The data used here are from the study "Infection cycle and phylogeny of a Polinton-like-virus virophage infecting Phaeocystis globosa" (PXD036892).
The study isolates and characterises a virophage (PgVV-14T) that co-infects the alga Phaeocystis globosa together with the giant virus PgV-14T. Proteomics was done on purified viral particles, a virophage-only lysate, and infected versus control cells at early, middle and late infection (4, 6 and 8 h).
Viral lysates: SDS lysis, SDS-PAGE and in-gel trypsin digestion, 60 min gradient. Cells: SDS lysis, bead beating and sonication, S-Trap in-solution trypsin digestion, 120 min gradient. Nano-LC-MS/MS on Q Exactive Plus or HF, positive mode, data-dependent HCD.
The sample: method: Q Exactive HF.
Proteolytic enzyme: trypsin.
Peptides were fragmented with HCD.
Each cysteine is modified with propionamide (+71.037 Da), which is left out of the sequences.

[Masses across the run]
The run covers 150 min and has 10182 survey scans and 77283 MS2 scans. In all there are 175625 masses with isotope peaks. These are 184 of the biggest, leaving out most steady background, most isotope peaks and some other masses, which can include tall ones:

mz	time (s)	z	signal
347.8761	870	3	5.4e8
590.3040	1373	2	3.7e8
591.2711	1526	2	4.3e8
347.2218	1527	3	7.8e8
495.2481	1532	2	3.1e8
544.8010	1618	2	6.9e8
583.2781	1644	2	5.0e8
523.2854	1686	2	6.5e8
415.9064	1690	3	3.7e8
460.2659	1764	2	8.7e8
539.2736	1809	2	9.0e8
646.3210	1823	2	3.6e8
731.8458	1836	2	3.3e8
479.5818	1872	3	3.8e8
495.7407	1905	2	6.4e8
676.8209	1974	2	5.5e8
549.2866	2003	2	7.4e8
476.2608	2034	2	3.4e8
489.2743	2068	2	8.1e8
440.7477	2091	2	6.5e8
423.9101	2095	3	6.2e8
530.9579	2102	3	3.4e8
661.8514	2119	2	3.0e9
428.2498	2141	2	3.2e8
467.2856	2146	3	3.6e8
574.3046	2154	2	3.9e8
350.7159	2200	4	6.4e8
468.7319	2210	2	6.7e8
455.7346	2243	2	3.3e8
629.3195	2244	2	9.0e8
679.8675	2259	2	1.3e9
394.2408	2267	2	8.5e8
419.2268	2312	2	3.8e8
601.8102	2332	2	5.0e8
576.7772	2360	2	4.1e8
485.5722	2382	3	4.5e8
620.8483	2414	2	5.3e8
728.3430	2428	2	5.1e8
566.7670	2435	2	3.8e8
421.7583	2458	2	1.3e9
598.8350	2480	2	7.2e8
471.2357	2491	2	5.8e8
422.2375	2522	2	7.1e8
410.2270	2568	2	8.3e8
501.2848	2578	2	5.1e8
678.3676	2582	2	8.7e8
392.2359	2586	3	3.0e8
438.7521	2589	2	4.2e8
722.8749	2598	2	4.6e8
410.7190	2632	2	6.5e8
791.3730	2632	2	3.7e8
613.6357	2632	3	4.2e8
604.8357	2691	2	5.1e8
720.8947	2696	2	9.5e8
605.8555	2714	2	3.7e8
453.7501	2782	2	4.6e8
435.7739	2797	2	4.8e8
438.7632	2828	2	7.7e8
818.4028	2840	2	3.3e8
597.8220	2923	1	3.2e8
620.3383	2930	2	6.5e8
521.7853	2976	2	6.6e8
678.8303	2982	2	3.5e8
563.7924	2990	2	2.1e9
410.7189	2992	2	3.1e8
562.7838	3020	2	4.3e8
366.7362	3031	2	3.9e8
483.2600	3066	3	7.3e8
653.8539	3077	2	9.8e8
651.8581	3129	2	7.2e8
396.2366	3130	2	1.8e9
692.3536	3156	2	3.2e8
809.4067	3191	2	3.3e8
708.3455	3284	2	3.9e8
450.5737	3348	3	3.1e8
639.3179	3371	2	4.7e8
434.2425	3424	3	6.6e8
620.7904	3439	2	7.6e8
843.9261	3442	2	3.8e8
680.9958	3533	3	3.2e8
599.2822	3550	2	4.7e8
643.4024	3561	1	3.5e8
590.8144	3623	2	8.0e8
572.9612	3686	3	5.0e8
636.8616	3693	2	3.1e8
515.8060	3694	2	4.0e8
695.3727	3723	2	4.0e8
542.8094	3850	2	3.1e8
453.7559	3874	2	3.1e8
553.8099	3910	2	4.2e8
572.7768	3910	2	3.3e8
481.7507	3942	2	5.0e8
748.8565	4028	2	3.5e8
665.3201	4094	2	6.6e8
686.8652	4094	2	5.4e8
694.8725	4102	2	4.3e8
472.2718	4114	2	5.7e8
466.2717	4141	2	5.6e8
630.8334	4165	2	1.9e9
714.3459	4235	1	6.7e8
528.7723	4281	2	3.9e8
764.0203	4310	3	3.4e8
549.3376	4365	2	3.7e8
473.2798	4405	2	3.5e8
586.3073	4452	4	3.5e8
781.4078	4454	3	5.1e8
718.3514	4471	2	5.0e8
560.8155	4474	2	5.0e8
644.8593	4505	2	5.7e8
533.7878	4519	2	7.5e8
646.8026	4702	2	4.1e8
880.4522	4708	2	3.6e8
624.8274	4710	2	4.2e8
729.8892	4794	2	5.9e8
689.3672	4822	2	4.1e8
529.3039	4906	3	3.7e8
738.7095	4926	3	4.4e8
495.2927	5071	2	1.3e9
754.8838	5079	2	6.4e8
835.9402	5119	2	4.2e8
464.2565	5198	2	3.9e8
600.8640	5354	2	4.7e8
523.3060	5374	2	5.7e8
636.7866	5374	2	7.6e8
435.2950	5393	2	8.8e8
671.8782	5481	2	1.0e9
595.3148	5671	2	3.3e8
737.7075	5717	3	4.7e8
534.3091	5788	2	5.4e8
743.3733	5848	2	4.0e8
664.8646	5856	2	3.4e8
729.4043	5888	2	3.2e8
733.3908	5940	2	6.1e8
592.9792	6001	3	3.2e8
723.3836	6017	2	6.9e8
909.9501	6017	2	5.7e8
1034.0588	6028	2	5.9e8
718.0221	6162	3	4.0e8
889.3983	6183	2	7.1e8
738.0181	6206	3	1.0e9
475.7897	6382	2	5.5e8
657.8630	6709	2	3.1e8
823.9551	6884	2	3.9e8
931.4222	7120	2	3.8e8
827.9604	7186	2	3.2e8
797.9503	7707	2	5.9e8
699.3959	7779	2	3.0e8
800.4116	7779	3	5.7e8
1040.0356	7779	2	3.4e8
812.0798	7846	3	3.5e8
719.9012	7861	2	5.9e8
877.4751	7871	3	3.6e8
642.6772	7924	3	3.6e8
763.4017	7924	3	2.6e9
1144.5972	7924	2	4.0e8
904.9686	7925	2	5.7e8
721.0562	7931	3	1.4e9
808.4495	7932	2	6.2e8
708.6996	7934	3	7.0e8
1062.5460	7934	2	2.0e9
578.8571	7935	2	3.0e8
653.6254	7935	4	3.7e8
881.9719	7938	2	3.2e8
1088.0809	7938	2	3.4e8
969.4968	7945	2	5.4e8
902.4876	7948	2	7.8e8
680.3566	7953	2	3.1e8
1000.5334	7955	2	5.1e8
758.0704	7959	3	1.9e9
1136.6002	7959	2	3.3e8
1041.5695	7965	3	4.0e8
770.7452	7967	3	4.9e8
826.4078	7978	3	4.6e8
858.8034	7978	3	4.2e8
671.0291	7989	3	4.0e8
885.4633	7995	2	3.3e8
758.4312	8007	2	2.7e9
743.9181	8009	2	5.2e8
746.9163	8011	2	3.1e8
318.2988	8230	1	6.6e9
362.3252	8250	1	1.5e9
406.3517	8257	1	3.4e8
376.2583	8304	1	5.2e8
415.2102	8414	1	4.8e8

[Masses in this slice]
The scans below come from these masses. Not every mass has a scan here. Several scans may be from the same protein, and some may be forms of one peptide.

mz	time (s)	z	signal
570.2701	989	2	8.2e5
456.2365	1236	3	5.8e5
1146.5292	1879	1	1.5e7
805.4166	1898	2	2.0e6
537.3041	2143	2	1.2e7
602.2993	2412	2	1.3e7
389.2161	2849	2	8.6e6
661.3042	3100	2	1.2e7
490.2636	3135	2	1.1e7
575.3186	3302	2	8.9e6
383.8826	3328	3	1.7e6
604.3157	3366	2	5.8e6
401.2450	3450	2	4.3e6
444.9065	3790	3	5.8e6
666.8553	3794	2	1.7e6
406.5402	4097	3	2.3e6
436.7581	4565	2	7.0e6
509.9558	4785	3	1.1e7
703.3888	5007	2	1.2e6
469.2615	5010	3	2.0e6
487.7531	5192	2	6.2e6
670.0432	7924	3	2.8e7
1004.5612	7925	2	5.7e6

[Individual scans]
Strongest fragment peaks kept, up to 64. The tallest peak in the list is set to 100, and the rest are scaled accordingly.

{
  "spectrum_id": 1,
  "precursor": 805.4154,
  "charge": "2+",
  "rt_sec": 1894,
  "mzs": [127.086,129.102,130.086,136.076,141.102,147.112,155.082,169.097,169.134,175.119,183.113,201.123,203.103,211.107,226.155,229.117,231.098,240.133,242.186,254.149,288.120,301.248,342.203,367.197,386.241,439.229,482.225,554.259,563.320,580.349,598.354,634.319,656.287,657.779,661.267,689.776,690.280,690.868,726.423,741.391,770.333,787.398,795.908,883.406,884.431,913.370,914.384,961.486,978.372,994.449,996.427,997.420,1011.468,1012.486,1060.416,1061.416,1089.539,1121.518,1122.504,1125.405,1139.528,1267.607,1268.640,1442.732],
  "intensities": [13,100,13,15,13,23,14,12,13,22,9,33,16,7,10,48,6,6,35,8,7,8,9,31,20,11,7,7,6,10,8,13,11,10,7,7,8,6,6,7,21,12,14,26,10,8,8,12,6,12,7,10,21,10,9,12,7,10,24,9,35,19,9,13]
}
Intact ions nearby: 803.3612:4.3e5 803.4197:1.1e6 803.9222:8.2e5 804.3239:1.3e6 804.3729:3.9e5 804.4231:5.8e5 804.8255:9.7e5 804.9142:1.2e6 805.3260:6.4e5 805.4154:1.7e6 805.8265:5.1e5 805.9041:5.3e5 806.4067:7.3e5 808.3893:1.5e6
Fragment ions: y1 147.112; y3 367.197; y4 482.225; y6 656.287; y7 770.333; y8 883.406; y9 1011.468; y10 1139.528; y11 1267.607; y11^2+ 634.319; y12^2+ 690.868; b2 229.117; b3 342.203; b5 598.354; b6 726.423; y1-H2O 129.102; y1-NH3 130.086; y9-NH3 994.449; y10-H2O 1121.518; y10-NH3 1122.504; b2-H2O 211.107; b5-H2O 580.349; a2 201.123; precursor-H2O^2+ 795.908; internal-LK 242.186; Imm-Y 136.076
Peptide: EVLKQQLNSSDGYK via the M+1 peak, firm
Protein: Small ribosomal subunit protein uS14c (rps14, R9ZSD4, Phaeocystis globosa)

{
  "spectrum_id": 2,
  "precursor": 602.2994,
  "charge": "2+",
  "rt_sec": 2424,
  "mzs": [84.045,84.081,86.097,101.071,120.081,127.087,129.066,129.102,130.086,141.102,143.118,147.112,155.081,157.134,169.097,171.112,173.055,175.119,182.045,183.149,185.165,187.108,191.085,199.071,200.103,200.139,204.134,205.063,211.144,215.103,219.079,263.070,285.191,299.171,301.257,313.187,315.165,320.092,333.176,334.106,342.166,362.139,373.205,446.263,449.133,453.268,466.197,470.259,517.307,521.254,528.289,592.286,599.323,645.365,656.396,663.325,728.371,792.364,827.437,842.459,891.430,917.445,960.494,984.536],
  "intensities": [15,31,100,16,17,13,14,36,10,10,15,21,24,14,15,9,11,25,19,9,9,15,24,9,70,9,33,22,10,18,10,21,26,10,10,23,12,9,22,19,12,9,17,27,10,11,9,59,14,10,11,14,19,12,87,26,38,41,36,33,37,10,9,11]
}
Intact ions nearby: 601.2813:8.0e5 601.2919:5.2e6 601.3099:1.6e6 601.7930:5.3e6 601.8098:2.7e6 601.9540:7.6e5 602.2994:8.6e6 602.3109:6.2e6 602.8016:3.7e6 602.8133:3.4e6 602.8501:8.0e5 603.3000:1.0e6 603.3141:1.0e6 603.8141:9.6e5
Fragment ions: y1 147.112; y2 204.134; y3 333.176; y4 446.263; y6 656.396; y8 842.459; b2 215.103; b3 362.139; y1-H2O 129.102; y1-NH3 130.086; y3-H2O 315.165; a2 187.108; internal-DM(+15.99)G 320.092; internal-M(+15.99)GE 334.106; internal-DM(+15.99)GE 449.133; internal-EPIL 453.268; Imm-E-H2O 84.045; Imm-K-NH3 84.081; Imm-L/I 86.097
Peptide: VDM(+15.99)GEPILEGK, firm
Protein: diaminopimelate epimerase (PANT1444_LOCUS12399, A0A7S0ETS4, Phaeocystis antarctica)

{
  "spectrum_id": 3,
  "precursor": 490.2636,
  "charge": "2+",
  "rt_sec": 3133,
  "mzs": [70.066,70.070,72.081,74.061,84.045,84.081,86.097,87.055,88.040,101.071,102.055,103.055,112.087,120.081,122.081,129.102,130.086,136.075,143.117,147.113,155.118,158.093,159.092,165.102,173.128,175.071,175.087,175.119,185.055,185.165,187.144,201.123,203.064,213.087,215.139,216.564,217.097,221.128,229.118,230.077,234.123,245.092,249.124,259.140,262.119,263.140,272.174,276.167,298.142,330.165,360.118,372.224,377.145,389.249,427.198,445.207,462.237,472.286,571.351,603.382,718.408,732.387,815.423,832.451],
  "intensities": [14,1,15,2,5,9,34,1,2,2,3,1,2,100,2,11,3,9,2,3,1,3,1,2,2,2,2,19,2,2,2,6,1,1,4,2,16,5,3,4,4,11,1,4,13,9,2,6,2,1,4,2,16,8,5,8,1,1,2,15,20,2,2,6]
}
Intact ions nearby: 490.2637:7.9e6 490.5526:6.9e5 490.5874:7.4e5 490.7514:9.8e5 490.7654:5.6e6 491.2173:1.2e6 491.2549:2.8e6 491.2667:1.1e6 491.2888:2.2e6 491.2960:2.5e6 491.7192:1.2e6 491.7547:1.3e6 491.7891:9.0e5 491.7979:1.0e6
Fragment ions: y1 175.119; y2 276.167; y3 389.249; y5 603.382; y6 718.408; y7 832.451; b2 262.119; b3 377.145; y1-NH3 158.093; y2-NH3 259.140; y3-NH3 372.224; y4-H2O 472.286; y7-NH3 815.423; b2-NH3 245.092; b3-NH3 360.118; a2 234.123; internal-IT-CO 187.144; internal-N(+0.98)I-CO 201.123; internal-IT 215.139; internal-N(+0.98)I 229.118; internal-NN(+0.98) 230.077; internal-N(+0.98)IT 330.165; Imm-T 74.061; Imm-L/I 86.097; Imm-N 87.055; Imm-R-NH3 112.087; Imm-F 120.081
Peptide: FNN(+0.98)ITLTR, firm
Protein: CTP synthase (PANT1444_LOCUS19494, A0A7S0I1V9, Phaeocystis antarctica)

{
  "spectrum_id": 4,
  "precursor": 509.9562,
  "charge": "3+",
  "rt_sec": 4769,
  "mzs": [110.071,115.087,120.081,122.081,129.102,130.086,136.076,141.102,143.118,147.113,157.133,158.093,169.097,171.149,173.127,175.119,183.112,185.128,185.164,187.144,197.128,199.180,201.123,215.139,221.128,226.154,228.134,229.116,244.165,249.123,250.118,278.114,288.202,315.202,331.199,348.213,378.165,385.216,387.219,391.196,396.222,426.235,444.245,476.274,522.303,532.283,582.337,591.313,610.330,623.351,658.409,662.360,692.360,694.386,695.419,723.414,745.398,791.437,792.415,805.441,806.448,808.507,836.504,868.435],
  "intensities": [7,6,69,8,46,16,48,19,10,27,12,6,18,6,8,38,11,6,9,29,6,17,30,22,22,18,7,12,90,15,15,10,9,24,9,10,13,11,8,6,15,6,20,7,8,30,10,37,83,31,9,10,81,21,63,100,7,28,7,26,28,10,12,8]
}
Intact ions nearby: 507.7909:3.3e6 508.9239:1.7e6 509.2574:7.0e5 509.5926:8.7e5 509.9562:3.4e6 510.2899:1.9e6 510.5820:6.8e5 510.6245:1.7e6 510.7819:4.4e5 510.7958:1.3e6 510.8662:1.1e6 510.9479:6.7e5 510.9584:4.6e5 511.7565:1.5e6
Fragment ions: y1 147.113; y2 244.165; y3 315.202; y4 444.245; y5 591.313; y6 692.360; y7 805.441; b2 229.116; b3 385.216; b6 610.330; b7 723.414; b8 836.504; y1-H2O 129.102; y1-NH3 130.086; y2-H2O 226.154; y4-H2O 426.235; a2 201.123; a6 582.337; a7 695.419; a8 808.507; internal-PA-CO 141.102; internal-PA 169.097; internal-IT-CO 187.144; internal-IT-H2O 197.128; internal-IT 215.139; internal-TF-CO 221.128; internal-TF 249.123; internal-TFE 378.165; Imm-F 120.081
Peptide: IDRPAGIITFEAPK, firm
Protein: PCI domain-containing protein (PANT1444_LOCUS13796, A0A7S0EX62, Phaeocystis antarctica)

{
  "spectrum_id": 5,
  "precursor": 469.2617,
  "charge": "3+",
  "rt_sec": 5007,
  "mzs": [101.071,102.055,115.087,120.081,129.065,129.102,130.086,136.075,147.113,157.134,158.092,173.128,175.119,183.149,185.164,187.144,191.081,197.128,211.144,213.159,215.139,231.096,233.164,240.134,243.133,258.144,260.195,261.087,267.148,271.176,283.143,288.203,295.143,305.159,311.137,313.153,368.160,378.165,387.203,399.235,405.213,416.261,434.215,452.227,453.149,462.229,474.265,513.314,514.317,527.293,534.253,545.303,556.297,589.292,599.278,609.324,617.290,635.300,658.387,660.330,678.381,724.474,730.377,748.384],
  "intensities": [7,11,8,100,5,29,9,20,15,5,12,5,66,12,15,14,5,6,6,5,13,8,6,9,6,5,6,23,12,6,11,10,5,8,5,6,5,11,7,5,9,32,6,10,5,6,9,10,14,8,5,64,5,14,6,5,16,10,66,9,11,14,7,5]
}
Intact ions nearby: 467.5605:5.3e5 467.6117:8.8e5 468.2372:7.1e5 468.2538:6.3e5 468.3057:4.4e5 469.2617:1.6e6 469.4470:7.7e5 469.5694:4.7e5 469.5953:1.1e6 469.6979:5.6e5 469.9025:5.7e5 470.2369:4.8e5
Fragment ions: y1 175.119; y2 288.203; y3 416.261; y4 545.303; y5 658.387; b2 258.144; b5 635.300; b6 748.384; y1-NH3 158.092; y2-NH3 271.176; y3-NH3 399.235; y4-H2O 527.293; b2-H2O 240.134; b5-H2O 617.290; b6-H2O 730.377; a1 102.055; internal-LE-CO 215.139; internal-TE 231.096; internal-LE 243.133; internal-TEF 378.165; Imm-Q 101.071; Imm-F 120.081
Peptide: EKTEFILEQIR, firm
Protein: PCI domain-containing protein (PANT1444_LOCUS13796, A0A7S0EX62, Phaeocystis antarctica)

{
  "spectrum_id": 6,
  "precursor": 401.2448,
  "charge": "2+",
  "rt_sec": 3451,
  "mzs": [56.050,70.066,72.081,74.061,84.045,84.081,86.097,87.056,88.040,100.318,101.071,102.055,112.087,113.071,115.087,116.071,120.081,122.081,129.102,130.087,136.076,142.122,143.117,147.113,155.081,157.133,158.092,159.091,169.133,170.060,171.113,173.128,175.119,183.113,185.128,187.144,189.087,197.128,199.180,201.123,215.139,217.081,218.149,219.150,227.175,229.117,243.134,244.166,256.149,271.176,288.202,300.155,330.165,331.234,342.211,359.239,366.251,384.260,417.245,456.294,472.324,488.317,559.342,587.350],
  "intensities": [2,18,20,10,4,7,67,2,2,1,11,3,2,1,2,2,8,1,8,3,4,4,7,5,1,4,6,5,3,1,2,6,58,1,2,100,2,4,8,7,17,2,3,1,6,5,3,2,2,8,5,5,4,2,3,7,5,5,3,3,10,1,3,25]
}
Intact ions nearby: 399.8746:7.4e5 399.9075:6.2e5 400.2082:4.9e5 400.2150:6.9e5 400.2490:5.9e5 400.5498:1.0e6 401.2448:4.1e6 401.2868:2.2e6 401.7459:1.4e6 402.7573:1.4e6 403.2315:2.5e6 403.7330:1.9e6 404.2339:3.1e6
Fragment ions: y1 175.119; y2 288.202; y3 359.239; y4 472.324; b2 217.081; b3 330.165; y1-NH3 158.092; y2-NH3 271.176; y3-NH3 342.211; a1 74.061; a2 189.087; Imm-L/I 86.097; Imm-D 88.040; Imm-R-NH3 112.087
Peptide: TDLLAIR, fair
Protein: Uncharacterized protein (PANT1444_LOCUS17379, A0A7S0NAQ1, Phaeocystis antarctica), if the peptide is right

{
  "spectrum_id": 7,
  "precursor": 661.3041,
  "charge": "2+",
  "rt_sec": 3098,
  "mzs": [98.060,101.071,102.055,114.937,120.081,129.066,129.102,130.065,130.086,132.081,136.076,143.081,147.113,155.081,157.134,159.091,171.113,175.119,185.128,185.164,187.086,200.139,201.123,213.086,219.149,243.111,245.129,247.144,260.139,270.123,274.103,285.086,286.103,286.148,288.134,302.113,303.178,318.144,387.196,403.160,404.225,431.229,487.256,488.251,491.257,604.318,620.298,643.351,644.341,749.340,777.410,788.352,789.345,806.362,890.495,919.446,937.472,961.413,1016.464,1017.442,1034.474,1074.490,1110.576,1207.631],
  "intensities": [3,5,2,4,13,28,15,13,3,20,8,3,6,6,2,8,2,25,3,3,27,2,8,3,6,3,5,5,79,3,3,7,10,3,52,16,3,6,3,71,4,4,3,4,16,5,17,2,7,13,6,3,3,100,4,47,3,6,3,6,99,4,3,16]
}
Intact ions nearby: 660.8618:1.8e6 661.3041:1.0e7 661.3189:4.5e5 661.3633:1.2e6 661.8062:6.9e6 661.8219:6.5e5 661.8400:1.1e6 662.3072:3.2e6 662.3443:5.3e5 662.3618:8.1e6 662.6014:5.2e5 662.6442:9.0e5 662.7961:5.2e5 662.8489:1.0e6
Fragment ions: y1 175.119; y2 303.178; y3 404.225; y4 491.257; y5 620.298; y6 749.340; y7 806.362; y8 919.446; y9 1034.474; b2 288.134; b3 403.160; y2-NH3 286.148; y3-NH3 387.196; y7-H2O 788.352; y9-H2O 1016.464; y9-NH3 1017.442; b2-H2O 270.123; a2 260.139; internal-IG 171.113; internal-WD 302.113; Imm-Q 101.071; Imm-E 102.055; Imm-W 159.091
Peptide: TWDIGEESTQR, firm
Protein: Uncharacterized protein (PANT1444_LOCUS11869, A0A7S0HR61, Phaeocystis antarctica)

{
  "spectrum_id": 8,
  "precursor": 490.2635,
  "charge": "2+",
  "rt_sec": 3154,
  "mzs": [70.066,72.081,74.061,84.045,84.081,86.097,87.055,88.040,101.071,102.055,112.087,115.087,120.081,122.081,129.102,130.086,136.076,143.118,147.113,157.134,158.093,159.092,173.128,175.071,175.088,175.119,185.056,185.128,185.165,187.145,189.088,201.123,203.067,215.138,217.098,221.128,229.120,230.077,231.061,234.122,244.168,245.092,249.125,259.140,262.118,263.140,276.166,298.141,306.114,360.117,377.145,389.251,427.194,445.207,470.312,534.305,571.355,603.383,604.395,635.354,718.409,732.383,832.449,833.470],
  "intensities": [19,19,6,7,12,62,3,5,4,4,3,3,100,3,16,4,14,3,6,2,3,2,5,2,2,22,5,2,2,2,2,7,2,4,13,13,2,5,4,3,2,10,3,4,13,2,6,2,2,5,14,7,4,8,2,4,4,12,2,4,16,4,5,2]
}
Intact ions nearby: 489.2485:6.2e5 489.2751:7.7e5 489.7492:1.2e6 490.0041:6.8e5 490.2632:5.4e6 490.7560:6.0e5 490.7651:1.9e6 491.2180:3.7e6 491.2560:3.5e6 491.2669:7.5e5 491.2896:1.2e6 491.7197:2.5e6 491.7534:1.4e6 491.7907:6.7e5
The same precursor as scan 3 and at about the same time. Recurring here: that scan's b2, b3, y1, y2, y3, y5, y6 and y7.
Fragment ions: y1 175.119; y2 276.166; y3 389.251; y5 603.383; y6 718.409; y7 832.449; b2 262.118; b3 377.145; y1-NH3 158.093; y2-NH3 259.140; b2-NH3 245.092; b3-NH3 360.117; a2 234.122; internal-IT-CO 187.145; internal-N(+0.98)I-CO 201.123; internal-IT 215.138; internal-N(+0.98)I 229.120; internal-NN(+0.98) 230.077; Imm-T 74.061; Imm-L/I 86.097; Imm-N 87.055; Imm-R-NH3 112.087; Imm-F 120.081
Peptide: FNN(+0.98)ITLTR, firm
Protein: CTP synthase (PANT1444_LOCUS19494, A0A7S0I1V9, Phaeocystis antarctica)

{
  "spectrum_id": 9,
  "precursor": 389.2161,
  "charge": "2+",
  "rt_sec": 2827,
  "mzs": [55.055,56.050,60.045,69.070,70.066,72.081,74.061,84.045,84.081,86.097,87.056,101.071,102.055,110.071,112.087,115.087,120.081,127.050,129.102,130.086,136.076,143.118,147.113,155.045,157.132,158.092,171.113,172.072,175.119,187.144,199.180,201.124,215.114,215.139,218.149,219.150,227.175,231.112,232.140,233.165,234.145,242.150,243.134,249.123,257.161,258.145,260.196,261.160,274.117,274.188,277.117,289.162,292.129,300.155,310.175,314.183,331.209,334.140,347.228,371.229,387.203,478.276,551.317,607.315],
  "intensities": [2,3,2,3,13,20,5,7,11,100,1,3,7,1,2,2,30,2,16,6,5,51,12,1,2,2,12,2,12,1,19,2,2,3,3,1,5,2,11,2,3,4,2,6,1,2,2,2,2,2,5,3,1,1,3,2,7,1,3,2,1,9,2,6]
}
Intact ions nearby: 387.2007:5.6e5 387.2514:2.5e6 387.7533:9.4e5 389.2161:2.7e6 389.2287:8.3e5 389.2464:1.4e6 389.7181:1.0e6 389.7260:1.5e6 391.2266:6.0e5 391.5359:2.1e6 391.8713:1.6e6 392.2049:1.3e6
Fragment ions: y1 175.119; y2 232.140; y3 331.209; y4 478.276; y5 607.315; b2 171.113; b3 300.155; y1-NH3 158.092; y2-NH3 215.114; y3-NH3 314.183; a2 143.118; internal-LE-CO 215.139; internal-LE 243.134; internal-EF-CO 249.123; internal-EF 277.117; Imm-V 72.081; Imm-E-H2O 84.045; Imm-L/I 86.097; Imm-E 102.055; Imm-R-NH3 112.087; Imm-F 120.081
Peptide: GLEFVGR, good
Protein: CTP synthase (PANT1444_LOCUS19494, A0A7S0I1V9, Phaeocystis antarctica)

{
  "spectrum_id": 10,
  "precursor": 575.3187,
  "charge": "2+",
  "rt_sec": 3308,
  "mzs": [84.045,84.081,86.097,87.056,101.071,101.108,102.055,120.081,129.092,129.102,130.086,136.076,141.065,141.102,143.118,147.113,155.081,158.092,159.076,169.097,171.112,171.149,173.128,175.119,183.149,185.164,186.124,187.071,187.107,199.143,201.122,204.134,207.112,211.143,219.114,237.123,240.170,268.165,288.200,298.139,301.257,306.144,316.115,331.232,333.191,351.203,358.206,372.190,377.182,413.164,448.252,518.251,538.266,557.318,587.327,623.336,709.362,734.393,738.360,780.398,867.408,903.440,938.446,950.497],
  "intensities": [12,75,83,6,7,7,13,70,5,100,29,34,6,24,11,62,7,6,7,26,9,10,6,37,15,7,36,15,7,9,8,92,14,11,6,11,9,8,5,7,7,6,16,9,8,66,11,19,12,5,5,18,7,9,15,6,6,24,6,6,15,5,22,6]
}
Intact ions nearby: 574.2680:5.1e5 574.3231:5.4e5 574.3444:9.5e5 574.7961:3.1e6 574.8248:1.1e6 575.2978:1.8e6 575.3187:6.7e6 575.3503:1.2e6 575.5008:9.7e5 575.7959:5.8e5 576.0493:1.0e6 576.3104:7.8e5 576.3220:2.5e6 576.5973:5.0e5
Fragment ions: y1 147.113; y4 538.266; y1-H2O 129.102; y1-NH3 130.086; a1 101.108; Imm-E-H2O 84.045; Imm-K-NH3 84.081; Imm-L/I 86.097; Imm-Q 101.071; Imm-E 102.055; Imm-F 120.081
Peptide: KLEQLPM(+15.99)FK, fair
Protein: PCI domain-containing protein (PANT1444_LOCUS13796, A0A7S0EX62, Phaeocystis antarctica), if the peptide is right

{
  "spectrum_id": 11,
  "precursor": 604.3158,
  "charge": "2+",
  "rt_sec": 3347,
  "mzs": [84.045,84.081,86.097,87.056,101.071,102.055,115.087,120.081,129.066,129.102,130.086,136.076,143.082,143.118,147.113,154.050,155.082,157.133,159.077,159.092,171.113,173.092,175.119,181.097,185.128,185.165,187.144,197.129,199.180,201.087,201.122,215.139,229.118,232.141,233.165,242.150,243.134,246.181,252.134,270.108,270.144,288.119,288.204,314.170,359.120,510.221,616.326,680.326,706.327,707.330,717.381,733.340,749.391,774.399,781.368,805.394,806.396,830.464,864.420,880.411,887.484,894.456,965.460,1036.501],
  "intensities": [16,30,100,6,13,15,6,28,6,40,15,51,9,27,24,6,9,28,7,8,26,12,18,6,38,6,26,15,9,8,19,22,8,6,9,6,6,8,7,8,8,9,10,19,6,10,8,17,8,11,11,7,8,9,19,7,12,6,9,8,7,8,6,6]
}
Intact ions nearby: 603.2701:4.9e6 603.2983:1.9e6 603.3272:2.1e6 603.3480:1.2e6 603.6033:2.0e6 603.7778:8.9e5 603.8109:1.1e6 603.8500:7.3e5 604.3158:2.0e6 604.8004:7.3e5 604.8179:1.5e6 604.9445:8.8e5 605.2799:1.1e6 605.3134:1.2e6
Fragment ions: y1 147.113; y4 510.221; y6 680.326; y7 781.368; y8 894.456; b2 185.128; b3 314.170; y1-H2O 129.102; y1-NH3 130.086; y6-CH4SO 616.326; y8-CH4SO 830.464; a2 157.133; Imm-E-H2O 84.045; Imm-K-NH3 84.081; Imm-L/I 86.097; Imm-E 102.055
Peptide: LAELTGLSM(+15.99)EK, firm
Protein: PCI domain-containing protein (PANT1444_LOCUS13796, A0A7S0EX62, Phaeocystis antarctica)

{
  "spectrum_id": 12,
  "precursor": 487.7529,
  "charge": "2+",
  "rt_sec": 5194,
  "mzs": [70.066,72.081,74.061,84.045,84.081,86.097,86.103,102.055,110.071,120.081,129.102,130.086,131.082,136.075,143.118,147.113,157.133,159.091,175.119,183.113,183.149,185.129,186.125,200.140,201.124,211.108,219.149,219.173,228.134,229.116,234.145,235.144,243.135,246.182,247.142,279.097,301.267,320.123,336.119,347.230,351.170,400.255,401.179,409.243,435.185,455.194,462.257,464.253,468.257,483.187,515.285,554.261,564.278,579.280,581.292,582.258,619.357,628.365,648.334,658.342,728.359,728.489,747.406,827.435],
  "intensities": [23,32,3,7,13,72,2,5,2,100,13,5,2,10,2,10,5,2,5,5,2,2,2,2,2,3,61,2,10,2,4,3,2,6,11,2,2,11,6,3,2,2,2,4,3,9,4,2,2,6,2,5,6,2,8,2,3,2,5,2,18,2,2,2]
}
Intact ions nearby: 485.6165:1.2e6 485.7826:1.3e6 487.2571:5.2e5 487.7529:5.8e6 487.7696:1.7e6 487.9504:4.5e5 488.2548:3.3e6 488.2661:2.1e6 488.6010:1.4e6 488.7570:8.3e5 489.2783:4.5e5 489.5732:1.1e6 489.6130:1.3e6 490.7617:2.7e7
Fragment ions: y1 147.113; y2 246.182; y3 409.243; y5 581.292; y6 728.359; y7 827.435; b2 247.142; y1-H2O 129.102; y1-NH3 130.086; a2 219.149; internal-DY 279.097; internal-FGD 320.123; internal-GDY 336.119; internal-GDYV 435.185; internal-FGDY 483.187; Imm-V 72.081; Imm-K-NH3 84.081; Imm-F 120.081; Imm-Y 136.075
Peptide: FVFGDYVK, firm
Protein: NAD(P)-binding domain-containing protein (PCOR1465_LOCUS1513, A0A7S1N077, Phaeocystis cordata)
Probably mixed in: KATVEEIIDLGM(+15.99)K (3+), giving b2 200.140; y3 351.170; b4 400.255; y4 464.253; y5 579.280; b6 658.342

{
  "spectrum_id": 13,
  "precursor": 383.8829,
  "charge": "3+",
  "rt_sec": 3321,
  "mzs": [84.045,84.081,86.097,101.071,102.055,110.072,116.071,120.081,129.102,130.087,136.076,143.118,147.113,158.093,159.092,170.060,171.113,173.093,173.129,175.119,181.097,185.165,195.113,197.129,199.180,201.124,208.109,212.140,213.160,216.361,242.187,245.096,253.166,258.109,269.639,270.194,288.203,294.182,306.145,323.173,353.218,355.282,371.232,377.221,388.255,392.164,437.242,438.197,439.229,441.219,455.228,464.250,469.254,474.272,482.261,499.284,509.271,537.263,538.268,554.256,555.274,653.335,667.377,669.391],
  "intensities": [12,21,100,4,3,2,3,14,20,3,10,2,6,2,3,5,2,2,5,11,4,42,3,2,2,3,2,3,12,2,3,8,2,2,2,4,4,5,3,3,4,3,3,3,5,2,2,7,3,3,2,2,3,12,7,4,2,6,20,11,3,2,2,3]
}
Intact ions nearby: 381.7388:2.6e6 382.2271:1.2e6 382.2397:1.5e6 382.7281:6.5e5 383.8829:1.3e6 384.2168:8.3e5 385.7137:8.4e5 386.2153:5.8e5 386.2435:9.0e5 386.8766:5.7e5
Fragment ions: y1 147.113; y2 294.182; y3 441.219; y4 538.268; y4^2+ 269.639; b2 242.187; b3 371.232; b4 499.284; y1-H2O 129.102; y1-NH3 130.087; y3-CH4SO 377.221; y4-CH4SO 474.272; b3-H2O 353.218; b4-NH3 482.261; internal-PM(+15.99)F 392.164; Imm-E-H2O 84.045; Imm-K-NH3 84.081; Imm-L/I 86.097; Imm-Q 101.071; Imm-E 102.055; Imm-F 120.081
Peptide: KLEQLPM(+15.99)FK, firm
Protein: PCI domain-containing protein (PANT1444_LOCUS13796, A0A7S0EX62, Phaeocystis antarctica)

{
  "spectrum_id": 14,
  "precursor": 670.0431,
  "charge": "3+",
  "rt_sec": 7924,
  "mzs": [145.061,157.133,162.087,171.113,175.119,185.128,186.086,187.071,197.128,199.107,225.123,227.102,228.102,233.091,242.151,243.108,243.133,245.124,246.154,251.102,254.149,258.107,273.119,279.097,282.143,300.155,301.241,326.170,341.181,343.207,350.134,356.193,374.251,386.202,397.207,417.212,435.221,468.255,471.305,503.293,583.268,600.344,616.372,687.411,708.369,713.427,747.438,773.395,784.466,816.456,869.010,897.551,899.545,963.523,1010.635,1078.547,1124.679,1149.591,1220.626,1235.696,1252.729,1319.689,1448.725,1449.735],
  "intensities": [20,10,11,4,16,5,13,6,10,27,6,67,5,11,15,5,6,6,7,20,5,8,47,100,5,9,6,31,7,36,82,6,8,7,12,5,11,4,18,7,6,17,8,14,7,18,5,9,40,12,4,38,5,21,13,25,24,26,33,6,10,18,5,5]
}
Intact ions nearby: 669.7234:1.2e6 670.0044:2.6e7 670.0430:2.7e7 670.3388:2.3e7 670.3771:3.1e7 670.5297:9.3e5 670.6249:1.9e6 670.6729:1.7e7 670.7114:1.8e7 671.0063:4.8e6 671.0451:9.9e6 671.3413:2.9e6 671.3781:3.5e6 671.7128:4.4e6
Fragment ions: y1 175.119; y2 246.154; y3 343.207; y4 471.305; y5 600.344; y6 713.427; y7 784.466; y8 897.551; y9 1010.635; y10 1124.679; y11 1252.729; y14^2+ 747.438; b2 145.061; b3 273.119; b4 386.202; y11-NH3 1235.696; a3 245.124; internal-GAL 242.151; internal-EGA 258.107; internal-LEG-H2O 282.143; internal-LEG 300.155; internal-LQN 356.193
Peptide: SGQLEGALQNLLALEKPAR, firm
Protein: PCI domain-containing protein (PANT1444_LOCUS13796, A0A7S0EX62, Phaeocystis antarctica)

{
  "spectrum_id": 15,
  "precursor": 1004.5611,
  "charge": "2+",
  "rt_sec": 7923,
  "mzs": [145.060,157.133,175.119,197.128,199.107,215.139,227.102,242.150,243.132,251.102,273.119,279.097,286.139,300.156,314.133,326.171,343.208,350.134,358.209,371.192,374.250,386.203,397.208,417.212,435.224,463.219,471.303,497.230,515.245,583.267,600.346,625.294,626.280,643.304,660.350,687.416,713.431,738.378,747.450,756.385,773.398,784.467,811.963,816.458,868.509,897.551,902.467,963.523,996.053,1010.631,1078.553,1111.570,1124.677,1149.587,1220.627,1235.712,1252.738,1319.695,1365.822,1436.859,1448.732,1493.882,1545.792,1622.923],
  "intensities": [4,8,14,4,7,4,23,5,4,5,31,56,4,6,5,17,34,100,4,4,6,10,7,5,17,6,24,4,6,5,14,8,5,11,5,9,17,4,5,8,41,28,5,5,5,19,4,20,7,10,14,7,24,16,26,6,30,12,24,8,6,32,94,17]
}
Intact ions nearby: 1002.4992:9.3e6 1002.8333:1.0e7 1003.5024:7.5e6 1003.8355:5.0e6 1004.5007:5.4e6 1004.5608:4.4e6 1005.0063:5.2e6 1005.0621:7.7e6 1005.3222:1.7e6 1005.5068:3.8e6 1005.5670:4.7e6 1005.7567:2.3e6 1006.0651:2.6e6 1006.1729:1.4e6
Same neutral mass as scan 14, at another charge and at about the same time. Shared peaks include scan 14's y5, y6, y7, y8, y9, y10, y11 and y14^2+.
Fragment ions: y1 175.119; y3 343.208; y4 471.303; y5 600.346; y6 713.431; y7 784.467; y8 897.551; y9 1010.631; y10 1124.677; y11 1252.738; y12 1365.822; y13 1436.859; y14 1493.882; y14^2+ 747.450; y15 1622.923; y15^2+ 811.963; y16^2+ 868.509; b2 145.060; b3 273.119; b4 386.203; b5 515.245; b7 643.304; b8 756.385; b11 1111.570; y11-NH3 1235.712; b5-H2O 497.230; b7-H2O 625.294; b7-NH3 626.280; b8-H2O 738.378; a4 358.209; precursor-NH3^2+ 996.053; internal-LE-CO 215.139; internal-QL 242.150; internal-LE 243.132; internal-LEG 300.156; internal-QLE 371.192
Peptide: SGQLEGALQNLLALEKPAR, firm
Protein: PCI domain-containing protein (PANT1444_LOCUS13796, A0A7S0EX62, Phaeocystis antarctica)

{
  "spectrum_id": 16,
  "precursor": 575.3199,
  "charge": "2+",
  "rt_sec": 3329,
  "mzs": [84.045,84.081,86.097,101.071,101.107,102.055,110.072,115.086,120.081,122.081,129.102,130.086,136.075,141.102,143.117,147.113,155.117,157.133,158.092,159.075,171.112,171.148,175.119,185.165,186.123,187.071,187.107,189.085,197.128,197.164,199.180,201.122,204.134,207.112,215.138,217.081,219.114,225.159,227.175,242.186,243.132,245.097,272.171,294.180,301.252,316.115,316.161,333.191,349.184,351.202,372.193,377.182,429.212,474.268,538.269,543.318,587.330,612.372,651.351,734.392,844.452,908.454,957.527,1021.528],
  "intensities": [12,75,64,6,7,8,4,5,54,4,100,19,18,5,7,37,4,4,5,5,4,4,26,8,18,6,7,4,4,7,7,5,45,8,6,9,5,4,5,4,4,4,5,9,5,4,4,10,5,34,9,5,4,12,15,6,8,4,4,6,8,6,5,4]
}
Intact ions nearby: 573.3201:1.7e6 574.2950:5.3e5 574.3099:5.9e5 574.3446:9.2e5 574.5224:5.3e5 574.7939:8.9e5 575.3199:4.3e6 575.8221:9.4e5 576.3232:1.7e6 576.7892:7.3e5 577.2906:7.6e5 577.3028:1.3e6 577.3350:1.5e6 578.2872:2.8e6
Same neutral mass as scan 13, at another charge and at about the same time. Recurring here: scan 13's b2, y1, y2 and y4.
Fragment ions: y1 147.113; y2 294.180; y4 538.269; y5 651.351; y7 908.454; y8 1021.528; b2 242.186; b5 612.372; y1-H2O 129.102; y1-NH3 130.086; y4-CH4SO 474.268; y7-CH4SO 844.452; b2-NH3 225.159; a1 101.107; precursor-CH4SO^2+ 543.318; Imm-E-H2O 84.045; Imm-K-NH3 84.081; Imm-L/I 86.097; Imm-Q 101.071; Imm-E 102.055; Imm-F 120.081
Peptide: KLEQLPM(+15.99)FK, firm
Protein: PCI domain-containing protein (PANT1444_LOCUS13796, A0A7S0EX62, Phaeocystis antarctica)

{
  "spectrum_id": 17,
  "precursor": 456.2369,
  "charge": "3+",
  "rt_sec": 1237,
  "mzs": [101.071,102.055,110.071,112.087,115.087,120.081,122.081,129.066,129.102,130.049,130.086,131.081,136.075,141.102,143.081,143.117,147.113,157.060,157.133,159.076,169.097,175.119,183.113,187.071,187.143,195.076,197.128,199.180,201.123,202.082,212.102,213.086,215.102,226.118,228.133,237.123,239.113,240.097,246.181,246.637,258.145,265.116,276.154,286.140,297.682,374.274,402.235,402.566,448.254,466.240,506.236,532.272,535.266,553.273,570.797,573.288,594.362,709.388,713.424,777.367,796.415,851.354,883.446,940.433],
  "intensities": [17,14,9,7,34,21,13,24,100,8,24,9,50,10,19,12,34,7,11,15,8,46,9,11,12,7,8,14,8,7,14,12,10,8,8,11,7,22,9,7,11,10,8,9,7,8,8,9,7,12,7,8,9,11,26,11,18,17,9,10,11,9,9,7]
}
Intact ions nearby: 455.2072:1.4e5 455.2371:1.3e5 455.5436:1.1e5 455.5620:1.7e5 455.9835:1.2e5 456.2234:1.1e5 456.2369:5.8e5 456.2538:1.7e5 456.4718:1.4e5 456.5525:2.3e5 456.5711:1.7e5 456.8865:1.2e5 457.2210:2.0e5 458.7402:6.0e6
Fragment ions: y1 147.113; y2 246.181; y3 374.274; y5 594.362; y5^2+ 297.682; y6 709.388; y7 796.415; y8 883.446; y1-H2O 129.102; y1-NH3 130.086; b2-H2O 239.113; b2-NH3 240.097; b4-H2O 466.240; b5-H2O 553.273; a1 101.071; internal-GYKV 448.254; Imm-Y 136.075
Peptide: QQLNSSDGYKVK, firm
Protein: Small ribosomal subunit protein uS14c (rps14, R9ZSD4, Phaeocystis globosa)

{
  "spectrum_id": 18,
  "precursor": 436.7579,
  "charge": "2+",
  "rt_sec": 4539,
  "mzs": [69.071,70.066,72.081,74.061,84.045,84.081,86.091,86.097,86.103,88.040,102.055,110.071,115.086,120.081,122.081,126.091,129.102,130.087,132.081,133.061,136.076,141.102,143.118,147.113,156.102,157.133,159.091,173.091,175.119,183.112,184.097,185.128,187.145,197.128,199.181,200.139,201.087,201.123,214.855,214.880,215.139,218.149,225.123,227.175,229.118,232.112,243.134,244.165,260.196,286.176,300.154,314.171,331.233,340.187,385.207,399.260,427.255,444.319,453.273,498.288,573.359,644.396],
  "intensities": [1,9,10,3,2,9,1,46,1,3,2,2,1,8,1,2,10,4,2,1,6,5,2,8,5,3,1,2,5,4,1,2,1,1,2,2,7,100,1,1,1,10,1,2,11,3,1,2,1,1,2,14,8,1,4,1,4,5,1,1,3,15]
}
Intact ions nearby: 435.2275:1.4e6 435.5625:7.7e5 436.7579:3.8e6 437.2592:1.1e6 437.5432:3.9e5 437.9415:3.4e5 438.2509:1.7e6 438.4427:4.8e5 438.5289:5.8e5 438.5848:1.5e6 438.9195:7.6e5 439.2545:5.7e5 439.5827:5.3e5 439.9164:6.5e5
Fragment ions: y1 147.113; y2 218.149; y3 331.233; y6 644.396; b2 229.118; b4 427.255; y1-H2O 129.102; y1-NH3 130.087; y2-H2O 200.139; a2 201.123; a4 399.260; internal-LA-CO 157.133; internal-LA 185.128; internal-DLA 300.154; internal-VVD 314.171; Imm-V 72.081; Imm-E-H2O 84.045; Imm-K-NH3 84.081; Imm-L/I 86.097; Imm-D 88.040; Imm-E 102.055
Peptide: VEVVDLAK, tentative
Protein: Rab-GAP TBC domain-containing protein (PANT1444_LOCUS21195, A0A7S0NGF4, Phaeocystis antarctica), if the peptide is right

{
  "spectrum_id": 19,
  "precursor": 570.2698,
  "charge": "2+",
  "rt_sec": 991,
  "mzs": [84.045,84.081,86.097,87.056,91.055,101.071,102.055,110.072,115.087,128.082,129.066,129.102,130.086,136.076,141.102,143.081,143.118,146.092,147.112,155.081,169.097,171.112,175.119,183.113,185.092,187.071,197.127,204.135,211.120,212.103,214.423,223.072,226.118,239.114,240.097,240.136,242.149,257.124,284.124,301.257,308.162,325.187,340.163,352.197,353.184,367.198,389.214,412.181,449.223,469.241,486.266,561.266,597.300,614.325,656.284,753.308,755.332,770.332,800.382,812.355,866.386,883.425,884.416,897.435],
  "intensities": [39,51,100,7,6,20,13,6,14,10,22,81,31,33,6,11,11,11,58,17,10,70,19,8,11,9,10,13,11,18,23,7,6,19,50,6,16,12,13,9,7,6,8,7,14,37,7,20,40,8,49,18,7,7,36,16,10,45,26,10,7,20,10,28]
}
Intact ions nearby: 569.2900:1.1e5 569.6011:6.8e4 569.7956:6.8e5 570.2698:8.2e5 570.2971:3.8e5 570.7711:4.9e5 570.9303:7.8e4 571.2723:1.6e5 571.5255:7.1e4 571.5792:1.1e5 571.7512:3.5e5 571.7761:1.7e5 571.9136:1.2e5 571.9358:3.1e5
Compared with scan 17, the neutral mass is about 227.16 Da lighter. The peaks in common include scan 17's y1. Moved by the same mass: scan 17's y5 to 367.198 (y3 here), y8 to 656.284 (y6 here).
Fragment ions: y1 147.112; y3 367.198; y6 656.284; y7 770.332; y8 883.425; b2 257.124; y1-H2O 129.102; y1-NH3 130.086; y7-NH3 753.308; y8-NH3 866.386; b2-H2O 239.114; b2-NH3 240.097; b3-H2O 352.197; b3-NH3 353.184; b7-H2O 755.332; b8-H2O 812.355; a1 101.071; precursor-H2O^2+ 561.266; internal-QL 242.149; Imm-Q-NH3 84.045; Imm-K-NH3 84.081; Imm-L/I 86.097; Imm-N 87.056; Imm-Y 136.076
Peptide: QQLNSSDGYK, firm
Protein: Small ribosomal subunit protein uS14c (rps14, R9ZSD4, Phaeocystis globosa)

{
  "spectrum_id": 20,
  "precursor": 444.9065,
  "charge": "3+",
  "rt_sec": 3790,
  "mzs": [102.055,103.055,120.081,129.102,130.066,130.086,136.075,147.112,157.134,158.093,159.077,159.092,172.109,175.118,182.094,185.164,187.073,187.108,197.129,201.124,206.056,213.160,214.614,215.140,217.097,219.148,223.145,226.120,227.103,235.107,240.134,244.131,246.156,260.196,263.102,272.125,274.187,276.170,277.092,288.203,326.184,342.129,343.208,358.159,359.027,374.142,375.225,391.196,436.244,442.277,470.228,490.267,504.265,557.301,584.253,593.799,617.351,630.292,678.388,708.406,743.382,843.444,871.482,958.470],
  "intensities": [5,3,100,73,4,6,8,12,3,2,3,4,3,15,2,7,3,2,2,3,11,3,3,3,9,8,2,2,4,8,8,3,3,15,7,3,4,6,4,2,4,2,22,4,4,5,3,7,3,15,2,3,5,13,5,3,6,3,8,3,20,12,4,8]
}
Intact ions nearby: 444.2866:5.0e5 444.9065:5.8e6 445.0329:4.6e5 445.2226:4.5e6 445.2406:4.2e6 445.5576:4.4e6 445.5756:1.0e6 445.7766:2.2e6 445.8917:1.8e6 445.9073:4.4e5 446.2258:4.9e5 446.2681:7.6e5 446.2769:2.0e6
Fragment ions: y1 147.112; y2 260.196; y3 375.225; y4 504.265; y5 617.351; y7 843.444; b4 490.267; b10^2+ 593.799; y1-H2O 129.102; y1-NH3 130.086; a2 219.148; internal-DPE 342.129; internal-IED 358.159; internal-FKD 391.196; internal-PEIED 584.253; Imm-E 102.055; Imm-F 120.081
Peptide: VFKDPEIEDLK, firm
Protein: PCI domain-containing protein (PANT1444_LOCUS13796, A0A7S0EX62, Phaeocystis antarctica)

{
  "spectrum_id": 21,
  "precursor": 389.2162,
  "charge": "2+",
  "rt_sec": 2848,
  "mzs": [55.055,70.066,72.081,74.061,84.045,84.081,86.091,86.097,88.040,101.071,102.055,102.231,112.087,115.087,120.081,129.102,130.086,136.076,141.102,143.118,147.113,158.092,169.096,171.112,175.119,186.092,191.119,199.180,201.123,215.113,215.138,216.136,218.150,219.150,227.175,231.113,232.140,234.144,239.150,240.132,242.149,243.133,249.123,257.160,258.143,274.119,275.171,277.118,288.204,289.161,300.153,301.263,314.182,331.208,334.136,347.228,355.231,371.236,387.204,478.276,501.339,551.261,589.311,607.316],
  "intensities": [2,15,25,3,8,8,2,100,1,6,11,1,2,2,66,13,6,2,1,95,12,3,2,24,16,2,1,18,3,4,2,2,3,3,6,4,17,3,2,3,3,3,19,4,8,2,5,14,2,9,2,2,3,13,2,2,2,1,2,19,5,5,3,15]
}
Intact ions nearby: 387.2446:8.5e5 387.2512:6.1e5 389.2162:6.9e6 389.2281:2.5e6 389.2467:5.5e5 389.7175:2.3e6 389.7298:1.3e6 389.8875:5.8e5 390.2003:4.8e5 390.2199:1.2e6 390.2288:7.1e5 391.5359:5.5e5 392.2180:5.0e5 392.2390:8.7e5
The same precursor as scan 9 and at about the same time. The peaks in common include scan 9's b2, b3, y1, y2, y3, y4 and y5.
Fragment ions: y1 175.119; y2 232.140; y3 331.208; y4 478.276; y5 607.316; b2 171.112; b3 300.153; y1-NH3 158.092; y2-NH3 215.113; y3-NH3 314.182; y5-H2O 589.311; a2 143.118; internal-LE-CO 215.138; internal-LE 243.133; internal-EF-CO 249.123; internal-EF 277.118; Imm-V 72.081; Imm-E-H2O 84.045; Imm-L/I 86.097; Imm-E 102.055; Imm-R-NH3 112.087; Imm-F 120.081
Peptide: GLEFVGR, firm
Protein: CTP synthase (PANT1444_LOCUS19494, A0A7S0I1V9, Phaeocystis antarctica)

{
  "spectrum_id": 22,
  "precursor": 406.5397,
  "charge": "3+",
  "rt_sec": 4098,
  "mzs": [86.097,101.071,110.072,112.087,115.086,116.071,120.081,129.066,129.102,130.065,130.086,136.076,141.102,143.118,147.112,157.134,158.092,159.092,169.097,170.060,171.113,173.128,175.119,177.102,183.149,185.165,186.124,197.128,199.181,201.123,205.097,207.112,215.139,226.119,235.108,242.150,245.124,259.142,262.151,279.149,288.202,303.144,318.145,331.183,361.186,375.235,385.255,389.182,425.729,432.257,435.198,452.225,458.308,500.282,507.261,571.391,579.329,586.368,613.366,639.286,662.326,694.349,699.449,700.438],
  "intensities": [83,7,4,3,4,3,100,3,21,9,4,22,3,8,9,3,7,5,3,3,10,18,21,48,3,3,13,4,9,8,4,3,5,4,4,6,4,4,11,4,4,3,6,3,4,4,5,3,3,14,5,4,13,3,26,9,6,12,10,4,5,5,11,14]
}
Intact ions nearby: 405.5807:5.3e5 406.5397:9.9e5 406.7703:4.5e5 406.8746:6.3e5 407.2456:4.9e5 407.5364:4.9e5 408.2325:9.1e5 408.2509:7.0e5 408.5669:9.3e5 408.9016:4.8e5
Fragment ions: y1 175.119; y2 262.151; y3 375.235; y4 432.257; y5 579.329; y6 694.349; y7^2+ 425.729; y8^2+ 507.261; b2 205.097; b5 639.286; y1-NH3 158.092; y2-NH3 245.124; a2 177.102; internal-GL-CO 143.118; internal-GL 171.113; internal-LS-CO 173.128; internal-LS 201.123; internal-YRD 435.198; Imm-L/I 86.097; Imm-R-NH3 112.087; Imm-F 120.081; Imm-Y 136.076
Peptide: GFYRDFGLSR, firm
Protein: Small ribosomal subunit protein uS14c (rps14, R9ZSD4, Phaeocystis globosa)

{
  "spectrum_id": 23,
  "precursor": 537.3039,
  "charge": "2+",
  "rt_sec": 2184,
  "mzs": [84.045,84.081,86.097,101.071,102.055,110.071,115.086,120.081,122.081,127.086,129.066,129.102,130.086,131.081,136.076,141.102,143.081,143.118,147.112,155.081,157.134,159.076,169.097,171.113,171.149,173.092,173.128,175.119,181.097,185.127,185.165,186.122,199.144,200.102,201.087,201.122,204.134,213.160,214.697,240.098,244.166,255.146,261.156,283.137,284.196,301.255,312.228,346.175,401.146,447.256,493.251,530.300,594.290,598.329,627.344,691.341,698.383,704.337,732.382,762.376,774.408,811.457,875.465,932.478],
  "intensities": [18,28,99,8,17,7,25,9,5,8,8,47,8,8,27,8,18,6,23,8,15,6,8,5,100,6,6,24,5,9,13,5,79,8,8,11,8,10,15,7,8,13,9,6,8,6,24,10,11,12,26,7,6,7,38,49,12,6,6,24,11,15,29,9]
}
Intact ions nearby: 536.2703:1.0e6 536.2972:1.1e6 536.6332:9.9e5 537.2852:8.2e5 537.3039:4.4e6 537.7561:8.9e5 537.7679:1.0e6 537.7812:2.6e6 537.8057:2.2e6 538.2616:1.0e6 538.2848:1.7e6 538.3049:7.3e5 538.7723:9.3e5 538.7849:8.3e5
Fragment ions: y1 147.112; y2 204.134; y3 261.156; y5 447.256; y6 594.290; y7 691.341; y7^2+ 346.175; y8 762.376; y9 875.465; b2 199.144; b3 312.228; b6 627.344; y1-H2O 129.102; y1-NH3 130.086; y2-H2O 186.122; y8-CH4SO 698.383; a2 171.149; internal-AP-CO 141.102; internal-LA-CO 157.134; internal-AP 169.097; internal-LA 185.127; internal-VL-CO 185.165; internal-VL 213.160; internal-VLA 284.196; Imm-K-NH3 84.081; Imm-L/I 86.097
Peptide: VVLAPM(+15.99)SVGGK, firm
Protein: diaminopimelate epimerase (PANT1444_LOCUS12399, A0A7S0ETS4, Phaeocystis antarctica)

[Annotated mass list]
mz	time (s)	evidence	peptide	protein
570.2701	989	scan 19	QQLNSSDGYK	rps14
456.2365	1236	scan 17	QQLNSSDGYKVK	rps14
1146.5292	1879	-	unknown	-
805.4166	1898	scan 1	EVLKQQLNSSDGYK via the M+1 peak	rps14
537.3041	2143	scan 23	VVLAPM(+15.99)SVGGK	diaminopimelate epimerase (A0A7S0ETS4)
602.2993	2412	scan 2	VDM(+15.99)GEPILEGK	diaminopimelate epimerase (A0A7S0ETS4)
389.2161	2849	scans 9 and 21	GLEFVGR	CTP synthase (A0A7S0I1V9)
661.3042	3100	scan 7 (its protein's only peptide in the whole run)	TWDIGEESTQR	Uncharacterized protein (A0A7S0HR61) (rests on one peptide)
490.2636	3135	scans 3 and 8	FNN(+0.98)ITLTR	CTP synthase (A0A7S0I1V9)
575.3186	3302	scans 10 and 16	KLEQLPM(+15.99)FK	PCI domain-containing protein (A0A7S0EX62)
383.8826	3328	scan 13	KLEQLPM(+15.99)FK	PCI domain-containing protein (A0A7S0EX62)
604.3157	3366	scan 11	LAELTGLSM(+15.99)EK	PCI domain-containing protein (A0A7S0EX62)
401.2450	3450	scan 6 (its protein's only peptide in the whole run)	TDLLAIR (uncertain)	Uncharacterized protein (A0A7S0NAQ1), if the peptide is right (rests on one peptide)
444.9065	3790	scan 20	VFKDPEIEDLK	PCI domain-containing protein (A0A7S0EX62)
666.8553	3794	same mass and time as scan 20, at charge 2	VFKDPEIEDLK	PCI domain-containing protein (A0A7S0EX62)
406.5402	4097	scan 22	GFYRDFGLSR	rps14
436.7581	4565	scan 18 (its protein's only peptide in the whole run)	VEVVDLAK (uncertain)	Rab-GAP TBC domain-containing protein (A0A7S0NGF4), if the peptide is right (rests on one peptide)
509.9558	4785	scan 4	IDRPAGIITFEAPK	PCI domain-containing protein (A0A7S0EX62)
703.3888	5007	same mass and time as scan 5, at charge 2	EKTEFILEQIR	PCI domain-containing protein (A0A7S0EX62)
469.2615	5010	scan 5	EKTEFILEQIR	PCI domain-containing protein (A0A7S0EX62)
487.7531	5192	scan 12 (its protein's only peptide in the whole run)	FVFGDYVK	NAD(P)-binding domain-containing protein (A0A7S1N077) (rests on one peptide)
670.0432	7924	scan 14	SGQLEGALQNLLALEKPAR	PCI domain-containing protein (A0A7S0EX62)
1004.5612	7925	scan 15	SGQLEGALQNLLALEKPAR	PCI domain-containing protein (A0A7S0EX62)

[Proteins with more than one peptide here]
- Scans 1, 17, 19 and 22: 4 peptides of Small ribosomal subunit protein uS14c (rps14, R9ZSD4, Phaeocystis globosa). These scans cover residues 25-40 and 71-80 of its 100 residues.
- Scans 2 and 23: 2 peptides of diaminopimelate epimerase (PANT1444_LOCUS12399, A0A7S0ETS4, Phaeocystis antarctica). These scans cover residues 140-150 and 164-174 of its 303 residues.
- Scans 3, 8, 9 and 21: 2 peptides of CTP synthase (PANT1444_LOCUS19494, A0A7S0I1V9, Phaeocystis antarctica). These scans cover residues 54-61 and 469-475 of its 526 residues.
- Scans 4, 5, 11, 13, 14, 15, 16 and 20: 6 peptides of PCI domain-containing protein (PANT1444_LOCUS13796, A0A7S0EX62, Phaeocystis antarctica). These scans cover residues 62-80, 206-216, 238-248, 320-328, 395-405 and 423-436 of its 473 residues. Scan 10 may belong here too.